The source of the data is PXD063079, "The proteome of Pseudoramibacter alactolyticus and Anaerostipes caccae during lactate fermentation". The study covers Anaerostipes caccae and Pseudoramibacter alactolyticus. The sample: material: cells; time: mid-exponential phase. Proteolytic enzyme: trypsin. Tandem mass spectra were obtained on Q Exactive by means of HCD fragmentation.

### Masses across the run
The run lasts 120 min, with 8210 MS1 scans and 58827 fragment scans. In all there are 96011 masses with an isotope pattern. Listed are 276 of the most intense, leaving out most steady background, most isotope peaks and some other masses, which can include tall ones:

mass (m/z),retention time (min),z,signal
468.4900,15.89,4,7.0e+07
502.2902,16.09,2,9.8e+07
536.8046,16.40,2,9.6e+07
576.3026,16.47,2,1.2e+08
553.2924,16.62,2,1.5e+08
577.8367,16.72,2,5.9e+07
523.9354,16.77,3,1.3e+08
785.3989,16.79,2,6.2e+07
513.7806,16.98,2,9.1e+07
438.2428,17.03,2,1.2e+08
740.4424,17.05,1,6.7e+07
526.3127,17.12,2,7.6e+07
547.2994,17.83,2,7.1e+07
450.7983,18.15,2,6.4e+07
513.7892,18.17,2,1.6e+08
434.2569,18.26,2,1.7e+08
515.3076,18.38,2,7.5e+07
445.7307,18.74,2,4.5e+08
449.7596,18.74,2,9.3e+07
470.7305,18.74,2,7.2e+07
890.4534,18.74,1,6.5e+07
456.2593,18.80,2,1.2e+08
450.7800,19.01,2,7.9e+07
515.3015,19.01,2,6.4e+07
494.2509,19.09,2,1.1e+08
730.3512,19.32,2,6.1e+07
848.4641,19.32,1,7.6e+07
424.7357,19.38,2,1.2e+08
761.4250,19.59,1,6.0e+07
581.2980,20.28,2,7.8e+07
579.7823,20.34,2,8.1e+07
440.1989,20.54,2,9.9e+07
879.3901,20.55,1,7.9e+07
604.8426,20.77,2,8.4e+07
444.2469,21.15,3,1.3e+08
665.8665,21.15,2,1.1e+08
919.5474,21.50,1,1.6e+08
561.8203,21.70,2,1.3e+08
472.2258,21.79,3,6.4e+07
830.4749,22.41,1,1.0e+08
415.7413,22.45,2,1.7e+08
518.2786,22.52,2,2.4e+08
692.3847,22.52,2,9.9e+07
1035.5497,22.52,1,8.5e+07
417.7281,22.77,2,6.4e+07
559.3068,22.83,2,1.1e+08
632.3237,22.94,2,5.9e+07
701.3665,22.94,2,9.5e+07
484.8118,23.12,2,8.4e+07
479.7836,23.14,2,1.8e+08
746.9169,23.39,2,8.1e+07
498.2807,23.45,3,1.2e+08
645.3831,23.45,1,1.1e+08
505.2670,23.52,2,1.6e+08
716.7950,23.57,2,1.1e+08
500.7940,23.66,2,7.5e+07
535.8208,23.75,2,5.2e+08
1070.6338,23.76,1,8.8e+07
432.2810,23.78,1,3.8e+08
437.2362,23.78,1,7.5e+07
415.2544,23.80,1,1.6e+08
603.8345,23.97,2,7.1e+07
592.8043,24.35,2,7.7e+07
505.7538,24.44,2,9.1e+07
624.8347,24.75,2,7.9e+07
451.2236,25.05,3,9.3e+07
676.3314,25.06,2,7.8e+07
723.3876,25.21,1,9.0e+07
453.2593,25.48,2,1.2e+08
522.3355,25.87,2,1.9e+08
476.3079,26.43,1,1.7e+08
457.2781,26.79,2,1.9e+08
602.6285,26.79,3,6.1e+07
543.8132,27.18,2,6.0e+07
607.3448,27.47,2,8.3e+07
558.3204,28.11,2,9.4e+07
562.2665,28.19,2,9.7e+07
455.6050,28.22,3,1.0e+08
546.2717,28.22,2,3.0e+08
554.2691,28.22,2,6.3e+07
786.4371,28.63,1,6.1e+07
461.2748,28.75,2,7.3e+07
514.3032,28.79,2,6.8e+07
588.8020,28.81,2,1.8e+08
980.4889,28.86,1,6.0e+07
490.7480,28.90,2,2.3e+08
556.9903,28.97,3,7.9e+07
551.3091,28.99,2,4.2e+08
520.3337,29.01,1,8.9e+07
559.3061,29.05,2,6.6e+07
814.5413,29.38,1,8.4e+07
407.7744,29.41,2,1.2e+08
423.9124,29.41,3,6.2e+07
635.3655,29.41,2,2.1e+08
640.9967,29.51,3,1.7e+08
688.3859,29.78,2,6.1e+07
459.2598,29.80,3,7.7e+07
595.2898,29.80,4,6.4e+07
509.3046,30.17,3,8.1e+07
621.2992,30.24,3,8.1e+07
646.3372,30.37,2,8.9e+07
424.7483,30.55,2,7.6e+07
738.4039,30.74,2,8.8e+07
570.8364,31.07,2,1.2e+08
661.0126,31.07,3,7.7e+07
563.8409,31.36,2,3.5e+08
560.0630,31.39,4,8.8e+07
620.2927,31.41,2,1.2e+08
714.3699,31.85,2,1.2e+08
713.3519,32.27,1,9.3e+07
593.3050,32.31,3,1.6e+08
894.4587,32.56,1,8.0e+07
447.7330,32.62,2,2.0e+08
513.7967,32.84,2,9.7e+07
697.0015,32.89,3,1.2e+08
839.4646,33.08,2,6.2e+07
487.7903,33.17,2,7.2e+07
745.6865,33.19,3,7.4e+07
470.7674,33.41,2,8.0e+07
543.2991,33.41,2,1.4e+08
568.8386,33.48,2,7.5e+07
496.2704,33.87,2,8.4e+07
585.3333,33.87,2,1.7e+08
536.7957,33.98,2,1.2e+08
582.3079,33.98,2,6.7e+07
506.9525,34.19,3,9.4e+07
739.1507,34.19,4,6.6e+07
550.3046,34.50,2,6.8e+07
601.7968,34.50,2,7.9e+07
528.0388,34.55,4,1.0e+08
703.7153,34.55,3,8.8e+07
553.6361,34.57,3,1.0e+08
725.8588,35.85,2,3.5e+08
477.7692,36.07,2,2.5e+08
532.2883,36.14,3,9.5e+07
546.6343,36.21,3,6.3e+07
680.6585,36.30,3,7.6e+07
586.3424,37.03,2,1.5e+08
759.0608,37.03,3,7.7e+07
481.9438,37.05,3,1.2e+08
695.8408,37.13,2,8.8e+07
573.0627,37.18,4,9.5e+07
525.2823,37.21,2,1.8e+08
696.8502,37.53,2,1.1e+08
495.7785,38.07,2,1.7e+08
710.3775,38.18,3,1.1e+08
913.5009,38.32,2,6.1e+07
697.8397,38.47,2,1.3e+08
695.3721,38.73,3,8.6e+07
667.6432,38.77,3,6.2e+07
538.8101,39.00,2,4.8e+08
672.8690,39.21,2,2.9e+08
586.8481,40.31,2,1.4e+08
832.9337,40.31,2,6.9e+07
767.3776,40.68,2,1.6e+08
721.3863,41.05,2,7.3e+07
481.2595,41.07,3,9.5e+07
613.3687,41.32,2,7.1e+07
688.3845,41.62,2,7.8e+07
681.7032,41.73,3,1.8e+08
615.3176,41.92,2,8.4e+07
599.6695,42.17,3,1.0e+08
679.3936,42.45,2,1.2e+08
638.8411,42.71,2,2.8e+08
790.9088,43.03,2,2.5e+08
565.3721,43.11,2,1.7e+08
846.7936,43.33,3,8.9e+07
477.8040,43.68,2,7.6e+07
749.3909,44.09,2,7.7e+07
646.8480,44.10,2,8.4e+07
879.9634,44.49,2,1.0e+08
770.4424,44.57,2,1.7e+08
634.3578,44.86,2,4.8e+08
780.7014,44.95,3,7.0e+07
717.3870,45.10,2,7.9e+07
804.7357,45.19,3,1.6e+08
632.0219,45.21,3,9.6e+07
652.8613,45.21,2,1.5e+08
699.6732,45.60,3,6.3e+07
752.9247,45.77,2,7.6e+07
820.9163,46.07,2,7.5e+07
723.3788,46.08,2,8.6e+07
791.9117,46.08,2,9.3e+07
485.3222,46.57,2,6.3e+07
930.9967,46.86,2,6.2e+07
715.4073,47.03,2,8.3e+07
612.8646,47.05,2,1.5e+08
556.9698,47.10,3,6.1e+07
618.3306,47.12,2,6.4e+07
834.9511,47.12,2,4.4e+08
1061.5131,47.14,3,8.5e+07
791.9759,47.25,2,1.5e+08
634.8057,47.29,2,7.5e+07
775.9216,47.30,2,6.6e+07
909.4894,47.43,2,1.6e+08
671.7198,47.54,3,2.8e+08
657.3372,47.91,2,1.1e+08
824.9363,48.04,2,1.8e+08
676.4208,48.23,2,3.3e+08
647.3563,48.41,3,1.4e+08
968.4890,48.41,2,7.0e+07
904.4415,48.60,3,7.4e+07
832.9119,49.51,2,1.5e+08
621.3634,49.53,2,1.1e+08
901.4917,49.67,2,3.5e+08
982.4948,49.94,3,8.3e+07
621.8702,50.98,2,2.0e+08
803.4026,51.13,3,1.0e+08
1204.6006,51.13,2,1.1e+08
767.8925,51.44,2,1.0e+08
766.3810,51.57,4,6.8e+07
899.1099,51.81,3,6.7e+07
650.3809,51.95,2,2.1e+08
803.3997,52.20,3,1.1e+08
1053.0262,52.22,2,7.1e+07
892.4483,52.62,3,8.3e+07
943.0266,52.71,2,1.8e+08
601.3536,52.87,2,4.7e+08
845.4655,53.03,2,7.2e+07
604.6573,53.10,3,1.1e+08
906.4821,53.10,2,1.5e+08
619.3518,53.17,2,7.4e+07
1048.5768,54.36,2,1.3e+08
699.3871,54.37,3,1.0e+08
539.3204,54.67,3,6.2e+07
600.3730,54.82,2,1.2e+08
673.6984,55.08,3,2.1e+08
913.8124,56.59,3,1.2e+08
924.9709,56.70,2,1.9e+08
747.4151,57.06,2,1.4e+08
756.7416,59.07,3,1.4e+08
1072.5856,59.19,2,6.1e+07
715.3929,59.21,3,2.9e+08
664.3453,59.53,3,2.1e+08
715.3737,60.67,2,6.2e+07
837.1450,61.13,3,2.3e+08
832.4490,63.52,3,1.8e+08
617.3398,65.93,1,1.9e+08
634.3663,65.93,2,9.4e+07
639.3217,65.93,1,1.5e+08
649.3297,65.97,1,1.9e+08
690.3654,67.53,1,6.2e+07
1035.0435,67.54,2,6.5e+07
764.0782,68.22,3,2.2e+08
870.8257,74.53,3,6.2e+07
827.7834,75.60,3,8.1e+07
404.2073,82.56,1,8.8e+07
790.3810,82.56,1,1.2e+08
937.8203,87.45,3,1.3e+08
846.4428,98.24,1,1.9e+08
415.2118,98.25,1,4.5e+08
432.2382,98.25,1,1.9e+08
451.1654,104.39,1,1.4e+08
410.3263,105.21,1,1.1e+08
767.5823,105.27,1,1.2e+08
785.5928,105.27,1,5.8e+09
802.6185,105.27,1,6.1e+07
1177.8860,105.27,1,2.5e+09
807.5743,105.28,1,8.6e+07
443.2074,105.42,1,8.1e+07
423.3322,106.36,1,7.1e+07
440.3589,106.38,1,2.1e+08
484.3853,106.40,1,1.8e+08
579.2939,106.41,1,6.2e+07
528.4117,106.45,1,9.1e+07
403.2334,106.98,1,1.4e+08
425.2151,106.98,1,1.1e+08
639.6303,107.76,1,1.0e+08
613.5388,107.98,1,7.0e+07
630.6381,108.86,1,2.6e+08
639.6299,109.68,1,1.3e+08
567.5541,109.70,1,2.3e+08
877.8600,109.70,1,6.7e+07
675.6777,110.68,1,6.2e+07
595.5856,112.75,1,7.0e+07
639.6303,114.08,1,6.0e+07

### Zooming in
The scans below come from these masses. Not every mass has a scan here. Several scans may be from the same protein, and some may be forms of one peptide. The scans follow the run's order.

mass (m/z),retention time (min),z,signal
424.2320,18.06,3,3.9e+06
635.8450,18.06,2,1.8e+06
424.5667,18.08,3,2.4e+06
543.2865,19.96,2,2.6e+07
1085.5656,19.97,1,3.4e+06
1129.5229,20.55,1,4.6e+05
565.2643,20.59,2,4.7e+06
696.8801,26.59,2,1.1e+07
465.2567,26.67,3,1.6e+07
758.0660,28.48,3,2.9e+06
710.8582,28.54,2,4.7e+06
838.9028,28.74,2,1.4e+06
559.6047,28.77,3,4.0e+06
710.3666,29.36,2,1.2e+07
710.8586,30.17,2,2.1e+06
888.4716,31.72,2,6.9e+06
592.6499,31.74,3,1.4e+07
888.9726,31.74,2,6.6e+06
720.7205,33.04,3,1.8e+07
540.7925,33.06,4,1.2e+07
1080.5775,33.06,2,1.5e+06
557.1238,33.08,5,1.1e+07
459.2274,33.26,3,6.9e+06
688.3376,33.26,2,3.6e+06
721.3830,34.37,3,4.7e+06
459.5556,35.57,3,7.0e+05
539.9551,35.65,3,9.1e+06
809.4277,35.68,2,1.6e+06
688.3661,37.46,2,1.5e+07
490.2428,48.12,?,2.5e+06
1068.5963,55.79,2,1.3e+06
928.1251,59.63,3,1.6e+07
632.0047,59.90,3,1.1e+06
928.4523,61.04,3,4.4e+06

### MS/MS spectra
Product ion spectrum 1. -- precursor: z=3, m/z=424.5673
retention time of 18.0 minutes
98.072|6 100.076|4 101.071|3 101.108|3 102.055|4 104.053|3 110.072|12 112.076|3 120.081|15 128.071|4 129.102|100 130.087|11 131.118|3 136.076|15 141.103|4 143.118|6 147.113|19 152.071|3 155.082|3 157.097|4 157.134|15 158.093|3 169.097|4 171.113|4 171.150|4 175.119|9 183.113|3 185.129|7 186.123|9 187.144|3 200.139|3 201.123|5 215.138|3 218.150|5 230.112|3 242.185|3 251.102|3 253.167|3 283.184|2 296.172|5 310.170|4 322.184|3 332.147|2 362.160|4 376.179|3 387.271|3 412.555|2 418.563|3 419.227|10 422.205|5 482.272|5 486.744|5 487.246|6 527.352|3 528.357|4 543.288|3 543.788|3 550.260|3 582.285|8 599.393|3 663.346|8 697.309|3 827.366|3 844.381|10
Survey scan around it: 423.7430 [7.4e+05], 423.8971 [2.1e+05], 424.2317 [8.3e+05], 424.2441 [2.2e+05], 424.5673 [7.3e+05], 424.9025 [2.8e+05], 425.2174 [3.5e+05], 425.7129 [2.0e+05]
What each peak is: 101.108 (imm. K), 120.081 (imm. F), 129.102 (y1-H2O), 130.087 (y1-NH3), 136.076 (imm. Y), 141.103 (b3-H2O(2+)), 147.113 (y1), 169.097 (b2-NH3), 186.123 (b2), 200.139 (y2-H2O), 201.123 (y2-NH3), 218.150 (y2), 418.563 (prec-NH3(3+)), 419.227 (y4), 486.744 (y8(2+)), 487.246 (y8(2+)+i), 543.288 (y9(2+)), 543.788 (y9(2+)+i), 582.285 (y5), 697.309 (y6), 827.366 (y7-NH3), 844.381 (y7)
Proposed peptides:
#1 GKIKFDYSNAK as its M+1 isotope [0.99]
Source protein: Glucose-6-phosphate isomerase (pgi, B0MH85, Anaerostipes caccae)

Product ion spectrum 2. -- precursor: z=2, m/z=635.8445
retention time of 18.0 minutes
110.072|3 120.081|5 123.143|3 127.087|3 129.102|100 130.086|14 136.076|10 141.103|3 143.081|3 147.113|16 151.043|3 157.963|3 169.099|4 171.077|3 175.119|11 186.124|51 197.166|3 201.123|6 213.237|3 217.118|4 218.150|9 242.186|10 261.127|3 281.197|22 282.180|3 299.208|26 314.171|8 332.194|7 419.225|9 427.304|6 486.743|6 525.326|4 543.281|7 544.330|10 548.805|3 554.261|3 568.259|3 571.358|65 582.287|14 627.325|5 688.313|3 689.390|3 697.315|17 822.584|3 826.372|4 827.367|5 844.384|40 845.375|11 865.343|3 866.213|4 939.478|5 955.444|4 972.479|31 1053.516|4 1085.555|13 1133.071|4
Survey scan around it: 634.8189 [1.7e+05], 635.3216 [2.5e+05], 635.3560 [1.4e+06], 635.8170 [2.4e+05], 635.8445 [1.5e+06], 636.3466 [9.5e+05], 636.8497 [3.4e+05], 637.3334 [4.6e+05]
What each peak is: 120.081 (imm. F), 129.102 (y1-H2O), 130.086 (y1-NH3), 136.076 (imm. Y), 147.113 (y1), 169.099 (b2-NH3), 186.124 (b2), 201.123 (y2-NH3), 218.150 (y2), 242.186 (internal-KI), 281.197 (b3-H2O), 282.180 (b3-NH3), 299.208 (b3), 332.194 (y3), 419.225 (y4), 427.304 (b4), 486.743 (y8(2+)), 543.281 (y9(2+)), 554.261 (internal-KFDY), 582.287 (y5), 627.325 (prec-NH3(2+)), 689.390 (b6), 697.315 (y6), 826.372 (y7-H2O), 827.367 (y7-NH3), 844.384 (y7), 955.444 (y8-NH3), 972.479 (y8), 1085.555 (y9)
Proposed peptides:
#1 GKIKFDYSNAK [0.99]
Source protein: Glucose-6-phosphate isomerase (pgi, B0MH85, Anaerostipes caccae)

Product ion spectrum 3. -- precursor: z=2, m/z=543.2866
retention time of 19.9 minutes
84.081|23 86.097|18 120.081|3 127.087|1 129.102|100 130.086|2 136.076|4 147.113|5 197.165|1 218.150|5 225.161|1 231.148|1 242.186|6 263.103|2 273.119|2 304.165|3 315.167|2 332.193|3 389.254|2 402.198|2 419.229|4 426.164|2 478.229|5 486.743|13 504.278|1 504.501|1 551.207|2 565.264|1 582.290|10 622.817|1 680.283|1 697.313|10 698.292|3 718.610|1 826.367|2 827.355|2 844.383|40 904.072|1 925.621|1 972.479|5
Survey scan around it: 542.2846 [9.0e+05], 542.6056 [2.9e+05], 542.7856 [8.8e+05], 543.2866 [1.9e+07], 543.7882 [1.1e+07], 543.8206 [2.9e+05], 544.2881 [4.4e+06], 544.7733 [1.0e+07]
Against scan 2, this peptide measures about 185.12 Da lighter. Recurring here: scan 2's y2, y3, y4, y5, y6, y7, y8 and y8(2+). Shifted by that mass: that scan's b4 to 242.186 (b2 here), b6 to 504.278 (b4 here).
What each peak is: 84.081 (imm. K-NH3), 86.097 (imm. L/I), 120.081 (imm. F), 129.102 (y1-H2O), 130.086 (y1-NH3), 136.076 (imm. Y), 147.113 (y1), 218.150 (y2), 225.161 (b2-NH3), 242.186 (b2), 263.103 (internal-FD), 273.119 (internal-SNA), 315.167 (y3-NH3), 332.193 (y3), 389.254 (b3), 402.198 (y4-NH3), 419.229 (y4), 426.164 (internal-FDY), 478.229 (y8-NH3(2+)), 486.743 (y8(2+)), 504.278 (b4), 565.264 (y5-NH3), 582.290 (y5), 680.283 (y6-NH3), 697.313 (y6), 826.367 (y7-H2O), 827.355 (y7-NH3), 844.383 (y7), 972.479 (y8)
Proposed peptides:
#1 IKFDYSNAK [0.99]
Source protein: Glucose-6-phosphate isomerase (pgi, B0MH85, Anaerostipes caccae)

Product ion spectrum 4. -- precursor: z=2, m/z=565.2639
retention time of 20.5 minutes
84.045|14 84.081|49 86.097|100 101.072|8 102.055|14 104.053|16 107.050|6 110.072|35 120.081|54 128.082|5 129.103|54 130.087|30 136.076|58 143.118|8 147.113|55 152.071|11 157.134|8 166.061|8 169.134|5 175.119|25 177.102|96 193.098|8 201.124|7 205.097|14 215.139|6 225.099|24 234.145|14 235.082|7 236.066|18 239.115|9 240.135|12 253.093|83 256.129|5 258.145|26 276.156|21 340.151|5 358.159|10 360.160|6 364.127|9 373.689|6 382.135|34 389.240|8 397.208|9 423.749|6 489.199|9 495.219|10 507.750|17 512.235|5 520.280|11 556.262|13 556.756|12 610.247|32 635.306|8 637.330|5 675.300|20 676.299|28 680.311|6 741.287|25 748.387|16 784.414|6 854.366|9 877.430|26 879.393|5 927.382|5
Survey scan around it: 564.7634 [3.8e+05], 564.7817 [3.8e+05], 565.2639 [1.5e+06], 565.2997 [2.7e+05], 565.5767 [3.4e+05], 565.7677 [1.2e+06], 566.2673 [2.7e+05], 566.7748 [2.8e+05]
What each peak is: 84.045 (imm. E-H2O), 84.081 (imm. K-NH3), 86.097 (imm. L/I), 102.055 (imm. E), 104.053 (imm. M), 110.072 (imm. H), 129.103 (y1-H2O), 130.087 (y1-NH3), 147.113 (y1), 225.099 (a2), 235.082 (b2-H2O), 253.093 (b2), 258.145 (y2-H2O), 276.156 (y2), 340.151 (internal-EID-H2O), 358.159 (internal-EID), 360.160 (internal-IDM), 364.127 (b3-H2O), 382.135 (b3), 389.240 (y3), 489.199 (internal-EIDM), 495.219 (b4), 507.750 (y8(2+)), 520.280 (y4), 556.262 (prec-H2O(2+)), 556.756 (prec-NH3(2+)), 610.247 (b5), 635.306 (y5), 741.287 (b6), 748.387 (y6), 854.366 (b7), 877.430 (y7)
Proposed peptides:
#1 DHEIDMIEK [0.99]
Source protein: Glucose-6-phosphate isomerase (pgi, B0MH85, Anaerostipes caccae)

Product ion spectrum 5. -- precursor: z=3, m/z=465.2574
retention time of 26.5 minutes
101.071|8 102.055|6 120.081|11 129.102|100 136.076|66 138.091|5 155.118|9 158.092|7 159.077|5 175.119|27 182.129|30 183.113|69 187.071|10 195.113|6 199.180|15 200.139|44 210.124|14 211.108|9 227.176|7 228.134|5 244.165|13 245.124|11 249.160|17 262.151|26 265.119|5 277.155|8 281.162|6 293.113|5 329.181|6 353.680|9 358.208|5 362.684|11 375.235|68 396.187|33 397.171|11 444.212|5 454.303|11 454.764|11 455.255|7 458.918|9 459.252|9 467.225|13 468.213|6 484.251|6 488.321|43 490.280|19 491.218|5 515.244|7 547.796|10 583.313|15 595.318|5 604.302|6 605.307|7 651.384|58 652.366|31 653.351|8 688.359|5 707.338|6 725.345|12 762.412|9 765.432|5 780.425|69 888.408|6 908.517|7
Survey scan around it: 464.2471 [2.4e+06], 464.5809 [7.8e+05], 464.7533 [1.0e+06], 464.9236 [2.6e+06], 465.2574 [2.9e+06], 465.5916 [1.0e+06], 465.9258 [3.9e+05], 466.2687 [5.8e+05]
What each peak is: 101.071 (a1), 102.055 (imm. E), 136.076 (imm. Y), 158.092 (y1-NH3), 159.077 (internal-AD-CO), 175.119 (y1), 187.071 (internal-AD), 199.180 (internal-LL-CO), 200.139 (a2), 210.124 (b2-H2O), 211.108 (b2-NH3), 227.176 (internal-LL), 228.134 (b2), 245.124 (y2-NH3), 249.160 (internal-YL-CO), 262.151 (y2), 265.119 (internal-EY-CO), 277.155 (internal-YL), 281.162 (b3-H2O), 293.113 (internal-EY), 329.181 (internal-AKE), 358.208 (y3-NH3), 362.684 (b7-H2O(2+)), 375.235 (y3), 396.187 (b4-H2O), 397.171 (b4-NH3), 444.212 (b8-H2O(2+)), 454.764 (y7(2+)), 458.918 (prec-H2O(3+)), 459.252 (prec-H2O(3+)+i), 467.225 (b5-H2O), 468.213 (b5-NH3), 488.321 (y4), 490.280 (y8(2+)), 547.796 (y9(2+)), 583.313 (y10(2+)), 595.318 (b6-H2O), 651.384 (y5), 725.345 (b7-NH3), 762.412 (y6-H2O), 780.425 (y6), 888.408 (b8-NH3), 908.517 (y7)
Proposed peptides:
#1 QVADAKEYLLSR as its M+1 isotope [0.99]
Source protein: Glucose-6-phosphate isomerase (pgi, B0MH85, Anaerostipes caccae)

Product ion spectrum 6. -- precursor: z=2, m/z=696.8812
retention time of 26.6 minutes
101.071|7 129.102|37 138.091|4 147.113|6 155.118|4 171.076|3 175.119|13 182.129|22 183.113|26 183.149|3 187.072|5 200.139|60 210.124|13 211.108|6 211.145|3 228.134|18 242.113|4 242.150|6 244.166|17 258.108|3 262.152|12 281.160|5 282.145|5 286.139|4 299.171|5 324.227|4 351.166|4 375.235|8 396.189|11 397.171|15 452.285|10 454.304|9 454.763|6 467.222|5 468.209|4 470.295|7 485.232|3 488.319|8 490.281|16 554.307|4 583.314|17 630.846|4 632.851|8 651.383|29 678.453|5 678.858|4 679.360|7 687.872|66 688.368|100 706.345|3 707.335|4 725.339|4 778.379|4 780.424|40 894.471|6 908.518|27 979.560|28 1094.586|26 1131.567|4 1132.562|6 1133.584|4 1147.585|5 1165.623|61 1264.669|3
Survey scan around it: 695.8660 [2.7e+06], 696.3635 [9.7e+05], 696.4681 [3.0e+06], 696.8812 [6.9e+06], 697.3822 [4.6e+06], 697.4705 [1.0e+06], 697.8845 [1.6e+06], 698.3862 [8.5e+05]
What each peak is: 101.071 (a1), 175.119 (y1), 187.072 (internal-AD), 200.139 (a2), 210.124 (b2-H2O), 211.108 (b2-NH3), 228.134 (b2), 258.108 (internal-ADA), 262.152 (y2), 281.160 (b3-H2O), 282.145 (b3-NH3), 286.139 (internal-VAD), 299.171 (b3), 375.235 (y3), 396.189 (b4-H2O), 397.171 (b4-NH3), 454.763 (y7(2+)), 467.222 (b5-H2O), 468.209 (b5-NH3), 485.232 (b5), 488.319 (y4), 490.281 (y8(2+)), 583.314 (y10(2+)), 632.851 (y11(2+)), 651.383 (y5), 687.872 (prec-H2O(2+)), 688.368 (prec-NH3(2+)), 725.339 (b7-NH3), 780.424 (y6), 908.518 (y7), 979.560 (y8), 1094.586 (y9), 1165.623 (y10)
Proposed peptides:
#1 QVADAKEYLLSR [0.99]
Source protein: Glucose-6-phosphate isomerase (pgi, B0MH85, Anaerostipes caccae)

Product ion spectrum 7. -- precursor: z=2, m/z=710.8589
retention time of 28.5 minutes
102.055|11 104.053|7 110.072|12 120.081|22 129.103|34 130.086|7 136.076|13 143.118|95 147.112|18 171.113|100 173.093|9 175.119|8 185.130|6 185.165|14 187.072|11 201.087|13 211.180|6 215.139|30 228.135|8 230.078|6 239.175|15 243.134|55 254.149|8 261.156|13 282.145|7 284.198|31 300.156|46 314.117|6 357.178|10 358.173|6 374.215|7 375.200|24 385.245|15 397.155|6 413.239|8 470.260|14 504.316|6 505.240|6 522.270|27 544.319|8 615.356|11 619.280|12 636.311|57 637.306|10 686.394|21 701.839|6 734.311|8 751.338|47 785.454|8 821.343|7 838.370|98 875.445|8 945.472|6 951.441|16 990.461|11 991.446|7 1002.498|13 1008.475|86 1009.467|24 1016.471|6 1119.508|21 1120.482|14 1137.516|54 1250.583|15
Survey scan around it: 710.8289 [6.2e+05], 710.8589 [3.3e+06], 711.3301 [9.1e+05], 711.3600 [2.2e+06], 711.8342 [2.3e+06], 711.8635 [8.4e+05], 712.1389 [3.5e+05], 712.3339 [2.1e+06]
What each peak is: 102.055 (imm. E), 120.081 (imm. F), 129.103 (y1-H2O), 130.086 (y1-NH3), 143.118 (a2), 147.112 (y1), 171.113 (b2), 187.072 (internal-EG), 215.139 (internal-IE-CO), 230.078 (internal-N(deam)N), 243.134 (internal-IE), 261.156 (y2), 282.145 (internal-IEG-H2O), 284.198 (b3), 300.156 (internal-IEG), 358.173 (y3-NH3), 375.200 (y3), 385.245 (a4), 413.239 (b4), 470.260 (b5), 505.240 (y4-NH3), 522.270 (y4), 619.280 (y5-NH3), 636.311 (y5), 734.311 (y6-NH3), 751.338 (y6), 821.343 (y7-NH3), 838.370 (y7), 990.461 (y9-H2O), 991.446 (y9-NH3), 1008.475 (y9), 1119.508 (y10-H2O), 1120.482 (y10-NH3), 1137.516 (y10)
Proposed peptides:
#1 AVIEGLSN(deam)NFNNK [0.75]
#2 AVIEGLSNN(deam)FNNK [0.25]
Source protein: Glucose-6-phosphate isomerase (pgi, B0MH85, Anaerostipes caccae)

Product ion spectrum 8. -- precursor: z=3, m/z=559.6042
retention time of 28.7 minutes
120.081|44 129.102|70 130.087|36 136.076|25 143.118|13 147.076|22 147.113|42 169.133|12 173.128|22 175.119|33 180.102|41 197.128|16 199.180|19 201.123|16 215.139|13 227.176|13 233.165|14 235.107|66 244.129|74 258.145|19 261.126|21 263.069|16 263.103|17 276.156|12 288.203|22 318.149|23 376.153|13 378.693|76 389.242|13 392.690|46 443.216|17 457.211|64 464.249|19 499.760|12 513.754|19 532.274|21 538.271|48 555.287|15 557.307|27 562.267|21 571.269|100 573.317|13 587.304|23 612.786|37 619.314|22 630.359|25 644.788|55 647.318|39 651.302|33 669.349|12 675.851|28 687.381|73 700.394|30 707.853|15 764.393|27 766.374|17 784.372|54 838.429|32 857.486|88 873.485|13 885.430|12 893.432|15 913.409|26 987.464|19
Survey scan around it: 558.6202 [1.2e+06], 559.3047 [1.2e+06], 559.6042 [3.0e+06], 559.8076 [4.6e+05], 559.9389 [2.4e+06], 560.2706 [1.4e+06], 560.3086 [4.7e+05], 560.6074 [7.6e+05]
Compared with scan 4, the neutral mass is about 547.28 Da heavier. Shared peaks include scan 4's y1, y2 and y3.
What each peak is: 120.081 (imm. F), 129.102 (y1-H2O), 130.087 (y1-NH3), 147.113 (y1), 235.107 (a2), 258.145 (y2-H2O), 263.069 (internal-DM(ox)), 263.103 (b2), 276.156 (y2), 376.153 (internal-IDM(ox)), 389.242 (y3), 392.690 (b6(2+)), 457.211 (b7(2+)), 513.754 (b8(2+)), 538.271 (prec-CH4SO(3+)), 562.267 (b9-H2O(2+)), 571.269 (b9(2+)), 587.304 (y5-CH4SO), 644.788 (b10(2+)), 647.318 (b5), 651.302 (y5), 675.851 (y11-CH4SO(2+)), 707.853 (y11(2+)), 764.393 (y6), 766.374 (b6-H2O), 784.372 (b6), 893.432 (y7), 913.409 (b7)
Proposed peptides:
#1 DFIRDHEIDM(ox)IEK [0.99]
Source protein: Glucose-6-phosphate isomerase (pgi, B0MH85, Anaerostipes caccae)
Probable second peptide in the scan: IM(ox)GIGPVASTR [z=2] - 175.119 (y1), 261.126 (b2), 318.149 (b3), 630.359 (y6), 687.381 (y7), 857.486 (y9)

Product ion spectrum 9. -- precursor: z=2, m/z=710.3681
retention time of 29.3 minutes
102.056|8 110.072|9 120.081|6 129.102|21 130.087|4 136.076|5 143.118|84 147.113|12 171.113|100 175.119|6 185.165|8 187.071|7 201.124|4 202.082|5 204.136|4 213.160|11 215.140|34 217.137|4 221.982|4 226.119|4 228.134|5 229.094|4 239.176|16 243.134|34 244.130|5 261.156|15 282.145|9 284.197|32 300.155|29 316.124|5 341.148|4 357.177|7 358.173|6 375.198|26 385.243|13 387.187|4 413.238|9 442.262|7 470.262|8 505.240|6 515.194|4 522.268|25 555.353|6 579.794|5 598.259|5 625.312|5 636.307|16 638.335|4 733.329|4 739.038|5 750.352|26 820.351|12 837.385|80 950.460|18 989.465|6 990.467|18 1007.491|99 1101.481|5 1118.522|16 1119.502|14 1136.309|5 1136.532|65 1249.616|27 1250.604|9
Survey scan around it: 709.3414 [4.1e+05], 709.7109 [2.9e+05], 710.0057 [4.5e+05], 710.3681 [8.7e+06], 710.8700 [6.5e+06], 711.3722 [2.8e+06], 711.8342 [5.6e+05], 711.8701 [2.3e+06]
What each peak is: 102.056 (imm. E), 120.081 (imm. F), 129.102 (y1-H2O), 130.087 (y1-NH3), 143.118 (a2), 147.113 (y1), 171.113 (b2), 185.165 (internal-VI-CO), 187.071 (internal-EG), 201.124 (internal-LS), 202.082 (internal-SN), 213.160 (internal-VI), 215.140 (internal-IE-CO), 229.094 (internal-NN), 243.134 (internal-IE), 244.130 (y2-NH3), 261.156 (y2), 282.145 (internal-IEG-H2O), 284.197 (b3), 300.155 (internal-IEG), 316.124 (internal-SNN), 358.173 (y3-NH3), 375.198 (y3), 385.243 (a4), 387.187 (internal-EGLS), 413.238 (b4), 470.262 (b5), 505.240 (y4-NH3), 522.268 (y4), 625.312 (y11(2+)), 636.307 (y5), 733.329 (y6-NH3), 750.352 (y6), 820.351 (y7-NH3), 837.385 (y7), 950.460 (y8), 990.467 (y9-NH3), 1007.491 (y9), 1118.522 (y10-H2O), 1119.502 (y10-NH3), 1136.532 (y10), 1249.616 (y11)
Proposed peptides:
#1 AVIEGLSNNFNNK [0.99]
Source protein: Glucose-6-phosphate isomerase (pgi, B0MH85, Anaerostipes caccae)

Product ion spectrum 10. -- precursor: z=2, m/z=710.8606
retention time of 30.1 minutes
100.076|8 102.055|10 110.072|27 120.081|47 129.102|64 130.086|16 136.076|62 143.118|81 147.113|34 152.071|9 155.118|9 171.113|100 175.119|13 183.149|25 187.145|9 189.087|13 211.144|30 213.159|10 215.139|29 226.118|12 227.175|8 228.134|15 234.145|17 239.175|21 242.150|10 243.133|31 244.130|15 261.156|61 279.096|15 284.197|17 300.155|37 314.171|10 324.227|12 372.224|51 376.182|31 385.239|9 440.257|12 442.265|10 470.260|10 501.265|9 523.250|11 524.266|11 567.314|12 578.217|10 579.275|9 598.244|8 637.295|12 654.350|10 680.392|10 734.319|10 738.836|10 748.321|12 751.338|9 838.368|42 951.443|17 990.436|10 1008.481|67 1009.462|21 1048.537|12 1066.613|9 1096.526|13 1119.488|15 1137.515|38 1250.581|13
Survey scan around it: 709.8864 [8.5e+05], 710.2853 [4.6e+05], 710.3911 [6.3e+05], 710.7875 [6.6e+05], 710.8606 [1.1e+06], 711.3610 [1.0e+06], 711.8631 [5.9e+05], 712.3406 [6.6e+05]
Relative to scan 9, the neutral mass is about 0.98 Da heavier. Shared peaks include scan 9's b2, b3, b5, y1 and y2. Moved by the same mass: that scan's y3 to 376.182, y4 to 523.250, y5 to 637.295, y6 to 751.338, y7 to 838.368.
What each peak is: 102.055 (imm. E), 120.081 (imm. F), 129.102 (y1-H2O), 130.086 (y1-NH3), 143.118 (a2), 147.113 (y1), 171.113 (b2), 213.159 (internal-VI), 215.139 (internal-IE-CO), 243.133 (internal-IE), 244.130 (y2-NH3), 261.156 (y2), 284.197 (b3), 300.155 (internal-IEG), 376.182 (y3), 442.265 (a5), 470.260 (b5), 523.250 (y4), 637.295 (y5), 751.338 (y6), 838.368 (y7), 951.443 (y8), 1008.481 (y9), 1137.515 (y10)
Proposed peptides:
#1 AVIEGLSNNFN(deam)NK [0.98]
Source protein: Glucose-6-phosphate isomerase (pgi, B0MH85, Anaerostipes caccae)

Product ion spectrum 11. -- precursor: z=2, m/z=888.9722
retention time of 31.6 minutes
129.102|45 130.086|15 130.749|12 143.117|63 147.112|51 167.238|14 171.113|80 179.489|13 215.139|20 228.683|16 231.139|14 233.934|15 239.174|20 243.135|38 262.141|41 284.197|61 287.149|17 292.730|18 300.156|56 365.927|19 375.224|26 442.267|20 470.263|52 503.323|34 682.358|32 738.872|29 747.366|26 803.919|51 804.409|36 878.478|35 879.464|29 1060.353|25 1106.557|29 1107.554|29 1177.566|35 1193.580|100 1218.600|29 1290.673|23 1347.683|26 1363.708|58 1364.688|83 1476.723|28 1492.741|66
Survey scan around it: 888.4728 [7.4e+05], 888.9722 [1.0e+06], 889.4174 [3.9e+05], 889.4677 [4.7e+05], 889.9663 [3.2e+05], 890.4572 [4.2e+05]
What each peak is: 129.102 (y1-H2O), 130.086 (y1-NH3), 143.117 (a2), 147.112 (y1), 171.113 (b2), 215.139 (internal-IE-CO), 243.135 (internal-IE), 262.141 (y2), 284.197 (b3), 300.156 (internal-IEG), 375.224 (y3), 442.267 (a5), 470.263 (b5), 503.323 (y4), 682.358 (y12(2+)), 878.478 (y7), 879.464 (prec-H2O(2+)), 1106.557 (y9), 1107.554 (y9+i), 1193.580 (y10), 1363.708 (y12), 1492.741 (y13)
Proposed peptides:
#1 AVIEGLSNNFNNKLDK as its M+1 isotope [0.99]
Source protein: Glucose-6-phosphate isomerase (pgi, B0MH85, Anaerostipes caccae)

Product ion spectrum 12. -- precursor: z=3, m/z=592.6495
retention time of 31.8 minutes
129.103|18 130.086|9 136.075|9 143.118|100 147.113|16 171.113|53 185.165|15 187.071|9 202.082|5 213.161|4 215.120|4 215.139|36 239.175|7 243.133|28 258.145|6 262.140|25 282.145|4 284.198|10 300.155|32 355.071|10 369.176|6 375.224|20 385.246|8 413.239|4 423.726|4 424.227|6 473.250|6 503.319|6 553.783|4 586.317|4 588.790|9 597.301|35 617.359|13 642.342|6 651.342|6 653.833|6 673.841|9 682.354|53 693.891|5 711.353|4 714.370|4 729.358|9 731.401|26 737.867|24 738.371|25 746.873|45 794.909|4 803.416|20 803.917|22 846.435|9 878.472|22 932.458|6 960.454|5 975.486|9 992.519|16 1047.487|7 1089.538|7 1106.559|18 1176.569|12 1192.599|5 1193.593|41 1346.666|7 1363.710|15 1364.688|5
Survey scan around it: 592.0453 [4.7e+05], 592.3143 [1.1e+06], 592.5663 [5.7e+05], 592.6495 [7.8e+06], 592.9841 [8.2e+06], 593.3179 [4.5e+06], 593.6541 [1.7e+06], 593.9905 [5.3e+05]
Compared with scan 9, the neutral mass is about 356.21 Da heavier. The peaks in common include scan 9's b2, b3, b4 and y1. Moved by the same mass: scan 9's y2 to 617.359 (y5 here), y3 to 731.401 (y6 here), y4 to 878.472 (y7 here), y5 to 992.519 (y8 here), y6 to 1106.559 (y9 here).
What each peak is: 129.103 (y1-H2O), 130.086 (y1-NH3), 143.118 (a2), 147.113 (y1), 171.113 (b2), 185.165 (internal-VI-CO), 187.071 (internal-EG), 202.082 (internal-SN), 213.161 (internal-VI), 215.139 (internal-IE-CO), 243.133 (internal-IE), 258.145 (internal-GLS), 262.140 (y2), 282.145 (internal-IEG-H2O), 284.198 (b3), 300.155 (internal-IEG), 375.224 (y3), 385.246 (a4), 413.239 (b4), 503.319 (y4), 553.783 (y9(2+)), 588.790 (y10-NH3(2+)), 597.301 (y10(2+)), 617.359 (y5), 673.841 (y12-NH3(2+)), 682.354 (y12(2+)), 714.370 (y6-NH3), 731.401 (y6), 737.867 (y13-H2O(2+)), 738.371 (y13-H2O(2+)+i), 746.873 (y13(2+)), 794.909 (y14-NH3(2+)), 803.416 (y14(2+)), 803.917 (y14(2+)+i), 878.472 (y7), 975.486 (y8-NH3), 992.519 (y8), 1089.538 (y9-NH3), 1106.559 (y9), 1176.569 (y10-NH3), 1193.593 (y10), 1346.666 (y12-NH3), 1363.710 (y12)
Proposed peptides:
#1 AVIEGLSNNFNNKLDK [0.99]
Source protein: Glucose-6-phosphate isomerase (pgi, B0MH85, Anaerostipes caccae)

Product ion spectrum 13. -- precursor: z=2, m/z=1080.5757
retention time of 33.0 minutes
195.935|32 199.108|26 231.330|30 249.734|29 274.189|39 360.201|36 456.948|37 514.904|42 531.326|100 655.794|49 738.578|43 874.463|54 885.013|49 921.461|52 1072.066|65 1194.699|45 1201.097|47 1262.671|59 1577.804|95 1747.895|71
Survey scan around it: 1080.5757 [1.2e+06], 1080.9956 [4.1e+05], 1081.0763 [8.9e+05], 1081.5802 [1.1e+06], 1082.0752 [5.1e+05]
Relative to scan 12, this peptide measures about 384.21 Da heavier. Shifted by that mass, divided by the ion's charge: that scan's y1 to 531.326 (y4 here), y7 to 1262.671 (y10 here), y10 to 1577.804 (y13 here), y12 to 1747.895 (y15 here), y12(2+) to 874.463 (y15(2+) here).
What each peak is: 274.189 (y2), 531.326 (y4), 874.463 (y15(2+)), 1072.066 (prec-NH3(2+)), 1262.671 (y10), 1577.804 (y13), 1747.895 (y15)
Proposed peptides:
#1 AVIEGLSNNFNNKLDKEVR [0.90]
Source protein: Glucose-6-phosphate isomerase (pgi, B0MH85, Anaerostipes caccae)

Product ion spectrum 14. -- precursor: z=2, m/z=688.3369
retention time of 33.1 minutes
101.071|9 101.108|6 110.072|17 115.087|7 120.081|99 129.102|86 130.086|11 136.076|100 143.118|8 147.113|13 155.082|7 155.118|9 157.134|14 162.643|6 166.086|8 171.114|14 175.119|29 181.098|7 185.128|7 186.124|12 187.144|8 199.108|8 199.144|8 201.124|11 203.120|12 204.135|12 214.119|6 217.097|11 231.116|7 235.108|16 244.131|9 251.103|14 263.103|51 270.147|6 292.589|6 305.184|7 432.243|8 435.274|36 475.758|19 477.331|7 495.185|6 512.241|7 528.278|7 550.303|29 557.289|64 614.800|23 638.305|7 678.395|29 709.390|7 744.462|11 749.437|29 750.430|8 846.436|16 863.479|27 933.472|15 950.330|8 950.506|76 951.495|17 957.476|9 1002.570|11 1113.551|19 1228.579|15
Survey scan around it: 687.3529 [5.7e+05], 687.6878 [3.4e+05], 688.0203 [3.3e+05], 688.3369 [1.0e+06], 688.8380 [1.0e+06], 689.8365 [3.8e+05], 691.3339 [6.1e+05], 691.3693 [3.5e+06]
What each peak is: 101.108 (imm. K), 120.081 (imm. F), 136.076 (imm. Y), 175.119 (y1), 235.108 (a2), 244.131 (internal-KD), 251.103 (internal-YS), 263.103 (b2), 432.243 (y7(2+)), 435.274 (y3), 475.758 (y8(2+)), 495.185 (b4-H2O), 550.303 (y4), 557.289 (y9(2+)), 614.800 (y10(2+)), 678.395 (y5), 749.437 (y6), 846.436 (y7-NH3), 863.479 (y7), 933.472 (y8-NH3), 950.506 (y8), 1113.551 (y9), 1228.579 (y10)
Proposed peptides:
#1 FDYSNAKDFIR [0.99]
Source protein: Glucose-6-phosphate isomerase (pgi, B0MH85, Anaerostipes caccae)

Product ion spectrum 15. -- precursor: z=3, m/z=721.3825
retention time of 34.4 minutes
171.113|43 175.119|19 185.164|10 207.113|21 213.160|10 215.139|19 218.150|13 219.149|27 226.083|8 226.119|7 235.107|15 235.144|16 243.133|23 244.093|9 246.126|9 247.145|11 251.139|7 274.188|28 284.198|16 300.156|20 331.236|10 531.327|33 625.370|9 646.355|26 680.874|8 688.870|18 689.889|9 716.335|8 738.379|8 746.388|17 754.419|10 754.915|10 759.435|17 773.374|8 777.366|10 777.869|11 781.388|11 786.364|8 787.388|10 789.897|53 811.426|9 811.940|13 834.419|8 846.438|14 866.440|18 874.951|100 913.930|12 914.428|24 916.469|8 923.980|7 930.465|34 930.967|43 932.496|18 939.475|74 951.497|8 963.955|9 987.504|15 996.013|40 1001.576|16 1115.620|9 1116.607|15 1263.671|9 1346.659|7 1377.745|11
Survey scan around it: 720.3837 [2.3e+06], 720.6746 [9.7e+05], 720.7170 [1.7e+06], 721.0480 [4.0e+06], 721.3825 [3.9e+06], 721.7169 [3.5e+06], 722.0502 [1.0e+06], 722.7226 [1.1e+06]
What each peak is: 171.113 (b2), 175.119 (y1), 185.164 (internal-VI-CO), 213.160 (internal-VI), 215.139 (internal-IE-CO), 243.133 (internal-IE), 274.188 (y2), 284.198 (b3), 300.156 (internal-IEG), 531.327 (y4), 646.355 (y5), 688.870 (y11(2+)), 746.388 (y12(2+)), 759.435 (y6), 781.388 (y13-NH3(2+)), 789.897 (y13(2+)), 846.438 (y14(2+)), 866.440 (y15-NH3(2+)), 874.951 (y15(2+)), 930.465 (y16-H2O(2+)), 930.967 (y16-NH3(2+)), 939.475 (y16(2+)), 987.504 (y17-NH3(2+)), 996.013 (y17(2+)), 1001.576 (y8), 1115.620 (y9)
Proposed peptides:
#1 AVIEGLSN(deam)NFNNKLDKEVR as its M+1 isotope [0.45]
#2 AVIEGLSNNFN(deam)NKLDKEVR as its M+1 isotope [0.40]
Source protein: Glucose-6-phosphate isomerase (pgi, B0MH85, Anaerostipes caccae)

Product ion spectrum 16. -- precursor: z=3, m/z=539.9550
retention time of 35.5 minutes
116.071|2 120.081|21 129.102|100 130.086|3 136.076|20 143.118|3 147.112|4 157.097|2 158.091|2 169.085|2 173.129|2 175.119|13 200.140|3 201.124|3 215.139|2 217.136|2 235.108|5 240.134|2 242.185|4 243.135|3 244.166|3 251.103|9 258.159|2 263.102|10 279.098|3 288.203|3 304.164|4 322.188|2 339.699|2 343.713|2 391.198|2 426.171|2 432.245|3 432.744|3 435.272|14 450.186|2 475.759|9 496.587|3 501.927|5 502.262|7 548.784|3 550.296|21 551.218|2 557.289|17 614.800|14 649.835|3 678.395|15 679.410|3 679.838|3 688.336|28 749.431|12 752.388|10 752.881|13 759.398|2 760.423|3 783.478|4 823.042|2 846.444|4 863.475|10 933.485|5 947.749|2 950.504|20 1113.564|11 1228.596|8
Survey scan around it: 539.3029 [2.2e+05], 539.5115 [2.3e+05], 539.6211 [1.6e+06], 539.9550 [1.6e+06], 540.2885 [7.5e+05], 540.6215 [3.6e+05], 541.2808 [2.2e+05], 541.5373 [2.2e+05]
What each peak is: 120.081 (imm. F), 136.076 (imm. Y), 158.091 (y1-NH3), 175.119 (y1), 200.140 (internal-AK), 235.108 (internal-FD-CO), 242.185 (b2), 251.103 (internal-YS), 263.102 (internal-FD), 279.098 (internal-DY), 288.203 (y2), 339.699 (y5(2+)), 391.198 (internal-KFD), 432.245 (y7(2+)), 432.744 (y7(2+)+i), 435.272 (y3), 475.759 (y8(2+)), 501.927 (y12(3+)), 502.262 (y12(3+)+i), 550.296 (y4), 557.289 (y9(2+)), 614.800 (y10(2+)), 678.395 (y5), 688.336 (y11(2+)), 749.431 (y6), 752.388 (y12(2+)), 846.444 (y7-NH3), 863.475 (y7), 933.485 (y8-NH3), 950.504 (y8), 1113.564 (y9), 1228.596 (y10)
Proposed peptides:
#1 IKFDYSNAKDFIR as its M+1 isotope [0.99]
Source protein: Glucose-6-phosphate isomerase (pgi, B0MH85, Anaerostipes caccae)

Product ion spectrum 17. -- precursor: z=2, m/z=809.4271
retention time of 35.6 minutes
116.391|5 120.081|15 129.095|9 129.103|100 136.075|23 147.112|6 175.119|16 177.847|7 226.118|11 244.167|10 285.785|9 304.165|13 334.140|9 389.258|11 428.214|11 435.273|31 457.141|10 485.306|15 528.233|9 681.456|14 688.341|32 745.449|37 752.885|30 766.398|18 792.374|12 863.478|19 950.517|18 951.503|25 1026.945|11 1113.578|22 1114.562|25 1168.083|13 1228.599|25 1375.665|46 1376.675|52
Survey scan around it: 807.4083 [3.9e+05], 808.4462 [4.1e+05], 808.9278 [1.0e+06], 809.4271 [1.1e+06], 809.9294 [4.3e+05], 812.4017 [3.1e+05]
What each peak is: 120.081 (imm. F), 136.075 (imm. Y), 175.119 (y1), 389.258 (b3), 435.273 (y3), 688.341 (y11(2+)), 863.478 (y7), 950.517 (y8), 1113.578 (y9), 1228.599 (y10), 1375.665 (y11), 1376.675 (y11+i)
Proposed peptides:
#1 IKFDYSNAKDFIR as its M+1 isotope [0.99]
Source protein: Glucose-6-phosphate isomerase (pgi, B0MH85, Anaerostipes caccae)

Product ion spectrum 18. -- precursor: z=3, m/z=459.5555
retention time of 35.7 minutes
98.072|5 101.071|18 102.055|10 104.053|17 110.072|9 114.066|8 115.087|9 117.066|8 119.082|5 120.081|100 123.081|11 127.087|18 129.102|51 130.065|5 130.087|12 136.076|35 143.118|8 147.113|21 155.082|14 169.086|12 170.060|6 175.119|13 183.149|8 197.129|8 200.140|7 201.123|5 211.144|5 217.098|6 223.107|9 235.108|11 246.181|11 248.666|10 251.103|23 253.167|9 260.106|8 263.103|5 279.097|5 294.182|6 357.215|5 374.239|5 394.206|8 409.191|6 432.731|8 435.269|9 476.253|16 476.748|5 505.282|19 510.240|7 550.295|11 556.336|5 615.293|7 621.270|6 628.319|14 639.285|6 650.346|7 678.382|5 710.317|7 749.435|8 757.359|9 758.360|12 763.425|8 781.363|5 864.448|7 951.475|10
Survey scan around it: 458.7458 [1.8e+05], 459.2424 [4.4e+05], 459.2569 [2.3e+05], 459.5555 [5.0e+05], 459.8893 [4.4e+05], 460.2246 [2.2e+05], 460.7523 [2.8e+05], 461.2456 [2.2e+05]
Relative to scan 14, this peptide measures about 0.99 Da heavier. The peaks in common include scan 14's b2, y1, y3, y4, y5 and y6. Shifted by that mass, divided by the ion's charge: that scan's y7 to 864.448, y7(2+) to 432.731, y8 to 951.475, y8(2+) to 476.253, y10(2+) to 615.293.
What each peak is: 120.081 (imm. F), 136.076 (imm. Y), 175.119 (y1), 235.108 (a2), 263.103 (b2), 432.731 (y7(2+)), 435.269 (y3), 476.253 (y8(2+)), 550.295 (y4), 615.293 (y10(2+)), 678.382 (y5), 749.435 (y6), 864.448 (y7), 951.475 (y8)
Proposed peptides:
#1 FDYSN(deam)AKDFIR [0.99]
Source protein: Glucose-6-phosphate isomerase (pgi, B0MH85, Anaerostipes caccae)

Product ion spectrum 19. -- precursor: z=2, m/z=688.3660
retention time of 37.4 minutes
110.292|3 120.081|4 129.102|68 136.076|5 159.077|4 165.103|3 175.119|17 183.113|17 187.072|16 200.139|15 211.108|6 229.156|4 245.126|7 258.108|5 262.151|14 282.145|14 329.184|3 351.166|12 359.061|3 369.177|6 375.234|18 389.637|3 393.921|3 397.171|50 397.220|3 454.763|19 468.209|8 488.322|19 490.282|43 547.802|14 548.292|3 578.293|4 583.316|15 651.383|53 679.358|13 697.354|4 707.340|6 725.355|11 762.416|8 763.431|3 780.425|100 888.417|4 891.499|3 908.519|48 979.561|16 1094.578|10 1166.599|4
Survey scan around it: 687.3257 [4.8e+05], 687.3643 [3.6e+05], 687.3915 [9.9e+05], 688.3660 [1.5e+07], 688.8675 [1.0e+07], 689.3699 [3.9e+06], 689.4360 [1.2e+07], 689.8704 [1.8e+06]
Relative to scan 6, this peptide measures about 17.03 Da lighter. Recurring here: scan 6's y5, y6, y7, y7(2+), y8, y8(2+), y9 and y10(2+). Moved by the same mass: scan 6's b2 to 211.108, b3 to 282.145, b5 to 468.209.
What each peak is: 136.076 (imm. Y), 159.077 (internal-AD-CO), 175.119 (y1), 183.113 (a2), 187.072 (internal-AD), 200.139 (internal-AK), 211.108 (b2), 245.126 (y2-NH3), 258.108 (internal-ADA), 262.151 (y2), 282.145 (b3), 329.184 (internal-AKE), 369.177 (a4), 375.234 (y3), 397.171 (b4), 454.763 (y7(2+)), 468.209 (b5), 488.322 (y4), 490.282 (y8(2+)), 547.802 (y9(2+)), 578.293 (b6-H2O), 583.316 (y10(2+)), 651.383 (y5), 679.358 (prec-H2O(2+)), 707.340 (b7-H2O), 762.416 (y6-H2O), 780.425 (y6), 888.417 (b8), 891.499 (y7-NH3), 908.519 (y7), 979.561 (y8), 1094.578 (y9)
Proposed peptides:
#1 (pyro)-QVADAKEYLLSR [0.99]
Source protein: Glucose-6-phosphate isomerase (pgi, B0MH85, Anaerostipes caccae)

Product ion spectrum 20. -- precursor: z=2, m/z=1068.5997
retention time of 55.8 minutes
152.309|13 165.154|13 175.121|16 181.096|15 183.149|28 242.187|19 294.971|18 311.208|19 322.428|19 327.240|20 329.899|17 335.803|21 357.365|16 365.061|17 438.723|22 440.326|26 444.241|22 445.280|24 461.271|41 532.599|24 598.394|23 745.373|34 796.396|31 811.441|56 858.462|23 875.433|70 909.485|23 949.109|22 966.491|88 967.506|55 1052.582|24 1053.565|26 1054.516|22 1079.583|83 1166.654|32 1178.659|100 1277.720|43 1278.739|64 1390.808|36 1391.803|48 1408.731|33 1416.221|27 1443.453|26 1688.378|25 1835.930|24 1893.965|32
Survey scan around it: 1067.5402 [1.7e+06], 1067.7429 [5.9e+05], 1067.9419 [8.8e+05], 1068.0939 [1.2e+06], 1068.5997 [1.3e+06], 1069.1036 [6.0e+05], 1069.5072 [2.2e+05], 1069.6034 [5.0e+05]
What each peak is: 175.121 (y1), 242.187 (b2), 311.208 (b3-H2O), 444.241 (b4), 745.373 (b7), 796.396 (y8), 858.462 (b8), 909.485 (y9), 966.491 (y10), 1079.583 (y11), 1178.659 (y12), 1277.720 (y13), 1390.808 (y14), 1391.803 (y14+i), 1893.965 (y19)
Proposed peptides:
#1 IKSDSDVLVVIGIGGSYLGSR as its M+1 isotope [0.99]
Source protein: Glucose-6-phosphate isomerase (pgi, B0MH85, Anaerostipes caccae)

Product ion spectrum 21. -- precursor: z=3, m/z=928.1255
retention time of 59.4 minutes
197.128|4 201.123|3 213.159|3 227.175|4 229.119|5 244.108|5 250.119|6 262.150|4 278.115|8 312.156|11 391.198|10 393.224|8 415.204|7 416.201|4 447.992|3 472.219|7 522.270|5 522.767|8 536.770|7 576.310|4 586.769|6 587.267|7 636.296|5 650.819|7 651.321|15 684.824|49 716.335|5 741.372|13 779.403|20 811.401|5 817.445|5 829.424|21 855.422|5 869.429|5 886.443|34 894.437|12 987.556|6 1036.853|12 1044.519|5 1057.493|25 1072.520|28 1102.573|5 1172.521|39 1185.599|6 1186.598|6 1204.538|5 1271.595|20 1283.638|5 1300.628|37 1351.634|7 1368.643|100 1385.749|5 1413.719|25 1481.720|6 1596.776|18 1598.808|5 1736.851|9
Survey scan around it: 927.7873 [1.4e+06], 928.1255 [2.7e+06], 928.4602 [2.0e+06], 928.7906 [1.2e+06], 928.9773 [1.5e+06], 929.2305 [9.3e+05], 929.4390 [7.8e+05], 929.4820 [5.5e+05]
What each peak is: 197.128 (internal-PV), 201.123 (internal-ID-CO), 229.119 (internal-ID), 244.108 (internal-GW), 312.156 (internal-PVD), 393.224 (y3), 472.219 (internal-GWID), 522.270 (y4), 536.770 (b10(2+)), 586.769 (y9(2+)), 587.267 (y9(2+)+i), 636.296 (y10(2+)), 650.819 (b12(2+)), 651.321 (b12(2+)+i), 684.824 (y11(2+)), 716.335 (b7), 741.372 (y12(2+)), 779.403 (y6), 811.401 (b8-H2O), 829.424 (b8), 855.422 (y14(2+)), 869.429 (b9-NH3), 886.443 (b9), 894.437 (y7), 1044.519 (a10), 1057.493 (y8), 1072.520 (b10), 1172.521 (y9), 1185.599 (b11), 1186.598 (b11+i), 1271.595 (y10), 1300.628 (b12), 1351.634 (y11-NH3), 1368.643 (y11), 1413.719 (b13), 1481.720 (y12), 1596.776 (y13)
Proposed peptides:
#1 KGPGNDFLGWIDLPVDYDKEEFAR as its M+1 isotope [0.99]
Source protein: Glucose-6-phosphate isomerase (pgi, B0MH85, Anaerostipes caccae)

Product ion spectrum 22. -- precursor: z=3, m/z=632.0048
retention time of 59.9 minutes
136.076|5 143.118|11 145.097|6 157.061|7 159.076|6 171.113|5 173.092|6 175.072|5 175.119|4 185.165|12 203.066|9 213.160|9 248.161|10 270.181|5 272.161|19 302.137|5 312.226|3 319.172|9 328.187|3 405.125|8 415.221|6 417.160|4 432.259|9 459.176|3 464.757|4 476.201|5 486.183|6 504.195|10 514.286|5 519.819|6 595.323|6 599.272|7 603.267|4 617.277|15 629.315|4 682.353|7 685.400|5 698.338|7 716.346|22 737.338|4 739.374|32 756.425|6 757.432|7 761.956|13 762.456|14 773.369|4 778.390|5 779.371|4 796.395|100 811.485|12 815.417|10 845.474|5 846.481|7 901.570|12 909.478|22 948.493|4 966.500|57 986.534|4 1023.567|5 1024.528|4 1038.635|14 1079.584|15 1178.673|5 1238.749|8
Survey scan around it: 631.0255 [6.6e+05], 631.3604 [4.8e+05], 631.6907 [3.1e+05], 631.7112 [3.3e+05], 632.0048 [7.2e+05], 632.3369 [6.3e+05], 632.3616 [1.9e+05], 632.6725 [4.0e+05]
What each peak is: 136.076 (imm. Y), 143.118 (internal-IG-CO), 171.113 (internal-IG), 175.072 (a2), 175.119 (y1), 185.165 (internal-VL-CO), 203.066 (b2), 213.160 (internal-VL), 270.181 (internal-VIG), 302.137 (internal-SDV), 312.226 (internal-VLV), 319.172 (y3), 328.187 (internal-DVL), 405.125 (b4), 415.221 (internal-SDVL), 417.160 (internal-DSDV), 432.259 (y4), 476.201 (a5), 486.183 (b5-H2O), 504.195 (b5), 595.323 (y5), 599.272 (b6-H2O), 617.277 (b6), 682.353 (y6), 698.338 (b7-H2O), 716.346 (b7), 739.374 (y7), 778.390 (y8-H2O), 779.371 (y8-NH3), 796.395 (y8), 815.417 (b8), 846.481 (y17(2+)), 909.478 (y9), 948.493 (y10-H2O), 966.500 (y10), 1079.584 (y11)
Proposed peptides:
#1 SDSDVLVVIGIGGSYLGSR [0.99]
Source protein: Glucose-6-phosphate isomerase (pgi, B0MH85, Anaerostipes caccae)
Probable second peptide in the scan: TGLVGGAVSIHGGIILSITK [z=3] - 159.076 (b2), 248.161 (y2), 272.161 (b3), 901.570 (y9), 1038.635 (y10), 1238.749 (y12)

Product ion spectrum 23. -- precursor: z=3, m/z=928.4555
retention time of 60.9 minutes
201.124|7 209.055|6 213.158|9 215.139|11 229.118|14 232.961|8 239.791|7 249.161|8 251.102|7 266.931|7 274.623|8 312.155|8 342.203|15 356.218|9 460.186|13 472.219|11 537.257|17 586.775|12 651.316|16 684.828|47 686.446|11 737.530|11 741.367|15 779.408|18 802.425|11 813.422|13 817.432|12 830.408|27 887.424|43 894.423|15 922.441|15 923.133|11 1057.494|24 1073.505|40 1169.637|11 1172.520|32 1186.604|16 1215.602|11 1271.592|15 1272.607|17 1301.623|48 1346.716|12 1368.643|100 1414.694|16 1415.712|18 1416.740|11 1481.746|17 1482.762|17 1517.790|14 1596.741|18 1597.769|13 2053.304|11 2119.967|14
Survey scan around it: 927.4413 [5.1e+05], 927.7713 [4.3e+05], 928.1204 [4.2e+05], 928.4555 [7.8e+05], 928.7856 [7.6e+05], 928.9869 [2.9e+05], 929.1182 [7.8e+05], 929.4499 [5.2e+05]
What each peak is: 201.124 (internal-ID-CO), 229.118 (internal-ID), 312.155 (internal-PVD), 342.203 (internal-IDL), 472.219 (internal-GWID), 537.257 (b10(2+)), 586.775 (y9(2+)), 651.316 (y5), 684.828 (y11(2+)), 741.367 (y12(2+)), 779.408 (y6), 830.408 (b8), 887.424 (b9), 894.423 (y7), 922.441 (prec-NH3(3+)), 1057.494 (y8), 1073.505 (b10), 1172.520 (y9), 1186.604 (b11), 1271.592 (y10), 1301.623 (b12), 1368.643 (y11), 1414.694 (b13), 1481.746 (y12), 1482.762 (y12+i), 1596.741 (y13)
Proposed peptides:
#1 KGPGN(deam)DFLGWIDLPVDYDKEEFAR as its M+1 isotope [0.90]
Source protein: Glucose-6-phosphate isomerase (pgi, B0MH85, Anaerostipes caccae)

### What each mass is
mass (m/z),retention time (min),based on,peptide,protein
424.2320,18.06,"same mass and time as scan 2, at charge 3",GKIKFDYSNAK,pgi
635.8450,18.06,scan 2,GKIKFDYSNAK,pgi
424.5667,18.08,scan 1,GKIKFDYSNAK as its M+1 isotope,pgi
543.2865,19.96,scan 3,IKFDYSNAK,pgi
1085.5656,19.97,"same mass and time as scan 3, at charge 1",IKFDYSNAK,pgi
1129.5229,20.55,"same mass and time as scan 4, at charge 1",DHEIDMIEK,pgi
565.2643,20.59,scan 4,DHEIDMIEK,pgi
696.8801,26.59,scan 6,QVADAKEYLLSR,pgi
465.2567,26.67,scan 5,QVADAKEYLLSR as its M+1 isotope,pgi
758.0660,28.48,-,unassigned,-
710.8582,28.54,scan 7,AVIEGLSN(deam)NFNNK (site uncertain),pgi
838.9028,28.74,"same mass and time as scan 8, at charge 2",DFIRDHEIDM(ox)IEK,pgi
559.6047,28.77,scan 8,DFIRDHEIDM(ox)IEK,pgi
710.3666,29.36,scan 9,AVIEGLSNNFNNK,pgi
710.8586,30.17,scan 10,AVIEGLSNNFN(deam)NK,pgi
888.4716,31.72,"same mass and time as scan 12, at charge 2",AVIEGLSNNFNNKLDK,pgi
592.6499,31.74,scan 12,AVIEGLSNNFNNKLDK,pgi
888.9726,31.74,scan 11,AVIEGLSNNFNNKLDK as its M+1 isotope,pgi
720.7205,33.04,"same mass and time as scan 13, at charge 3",AVIEGLSNNFNNKLDKEVR,pgi
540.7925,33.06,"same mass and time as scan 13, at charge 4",AVIEGLSNNFNNKLDKEVR,pgi
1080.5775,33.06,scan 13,AVIEGLSNNFNNKLDKEVR,pgi
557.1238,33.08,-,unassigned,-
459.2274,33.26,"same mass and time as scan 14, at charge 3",FDYSNAKDFIR,pgi
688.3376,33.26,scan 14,FDYSNAKDFIR,pgi
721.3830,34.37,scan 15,AVIEGLSN(deam)NFNNKLDKEVR as its M+1 isotope (uncertain),pgi
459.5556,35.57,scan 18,FDYSN(deam)AKDFIR,pgi
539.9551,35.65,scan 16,IKFDYSNAKDFIR as its M+1 isotope,pgi
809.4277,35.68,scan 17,IKFDYSNAKDFIR as its M+1 isotope,pgi
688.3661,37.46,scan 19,(pyro)-QVADAKEYLLSR,pgi
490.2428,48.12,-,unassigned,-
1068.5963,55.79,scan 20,IKSDSDVLVVIGIGGSYLGSR as its M+1 isotope,pgi
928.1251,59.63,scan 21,KGPGNDFLGWIDLPVDYDKEEFAR as its M+1 isotope,pgi
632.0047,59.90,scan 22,SDSDVLVVIGIGGSYLGSR,pgi
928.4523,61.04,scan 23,KGPGN(deam)DFLGWIDLPVDYDKEEFAR as its M+1 isotope,pgi

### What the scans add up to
- Scans 1, 2, 3, 4, 5, 6, 7, 8, 9, 10, 11, 12, 13, 14, 15, 16, 17, 18, 19, 20, 21, 22 and 23: 13 peptides of Glucose-6-phosphate isomerase (pgi, B0MH85, Anaerostipes caccae). These scans cover residues 2-61 and 69-108 of its 448 residues.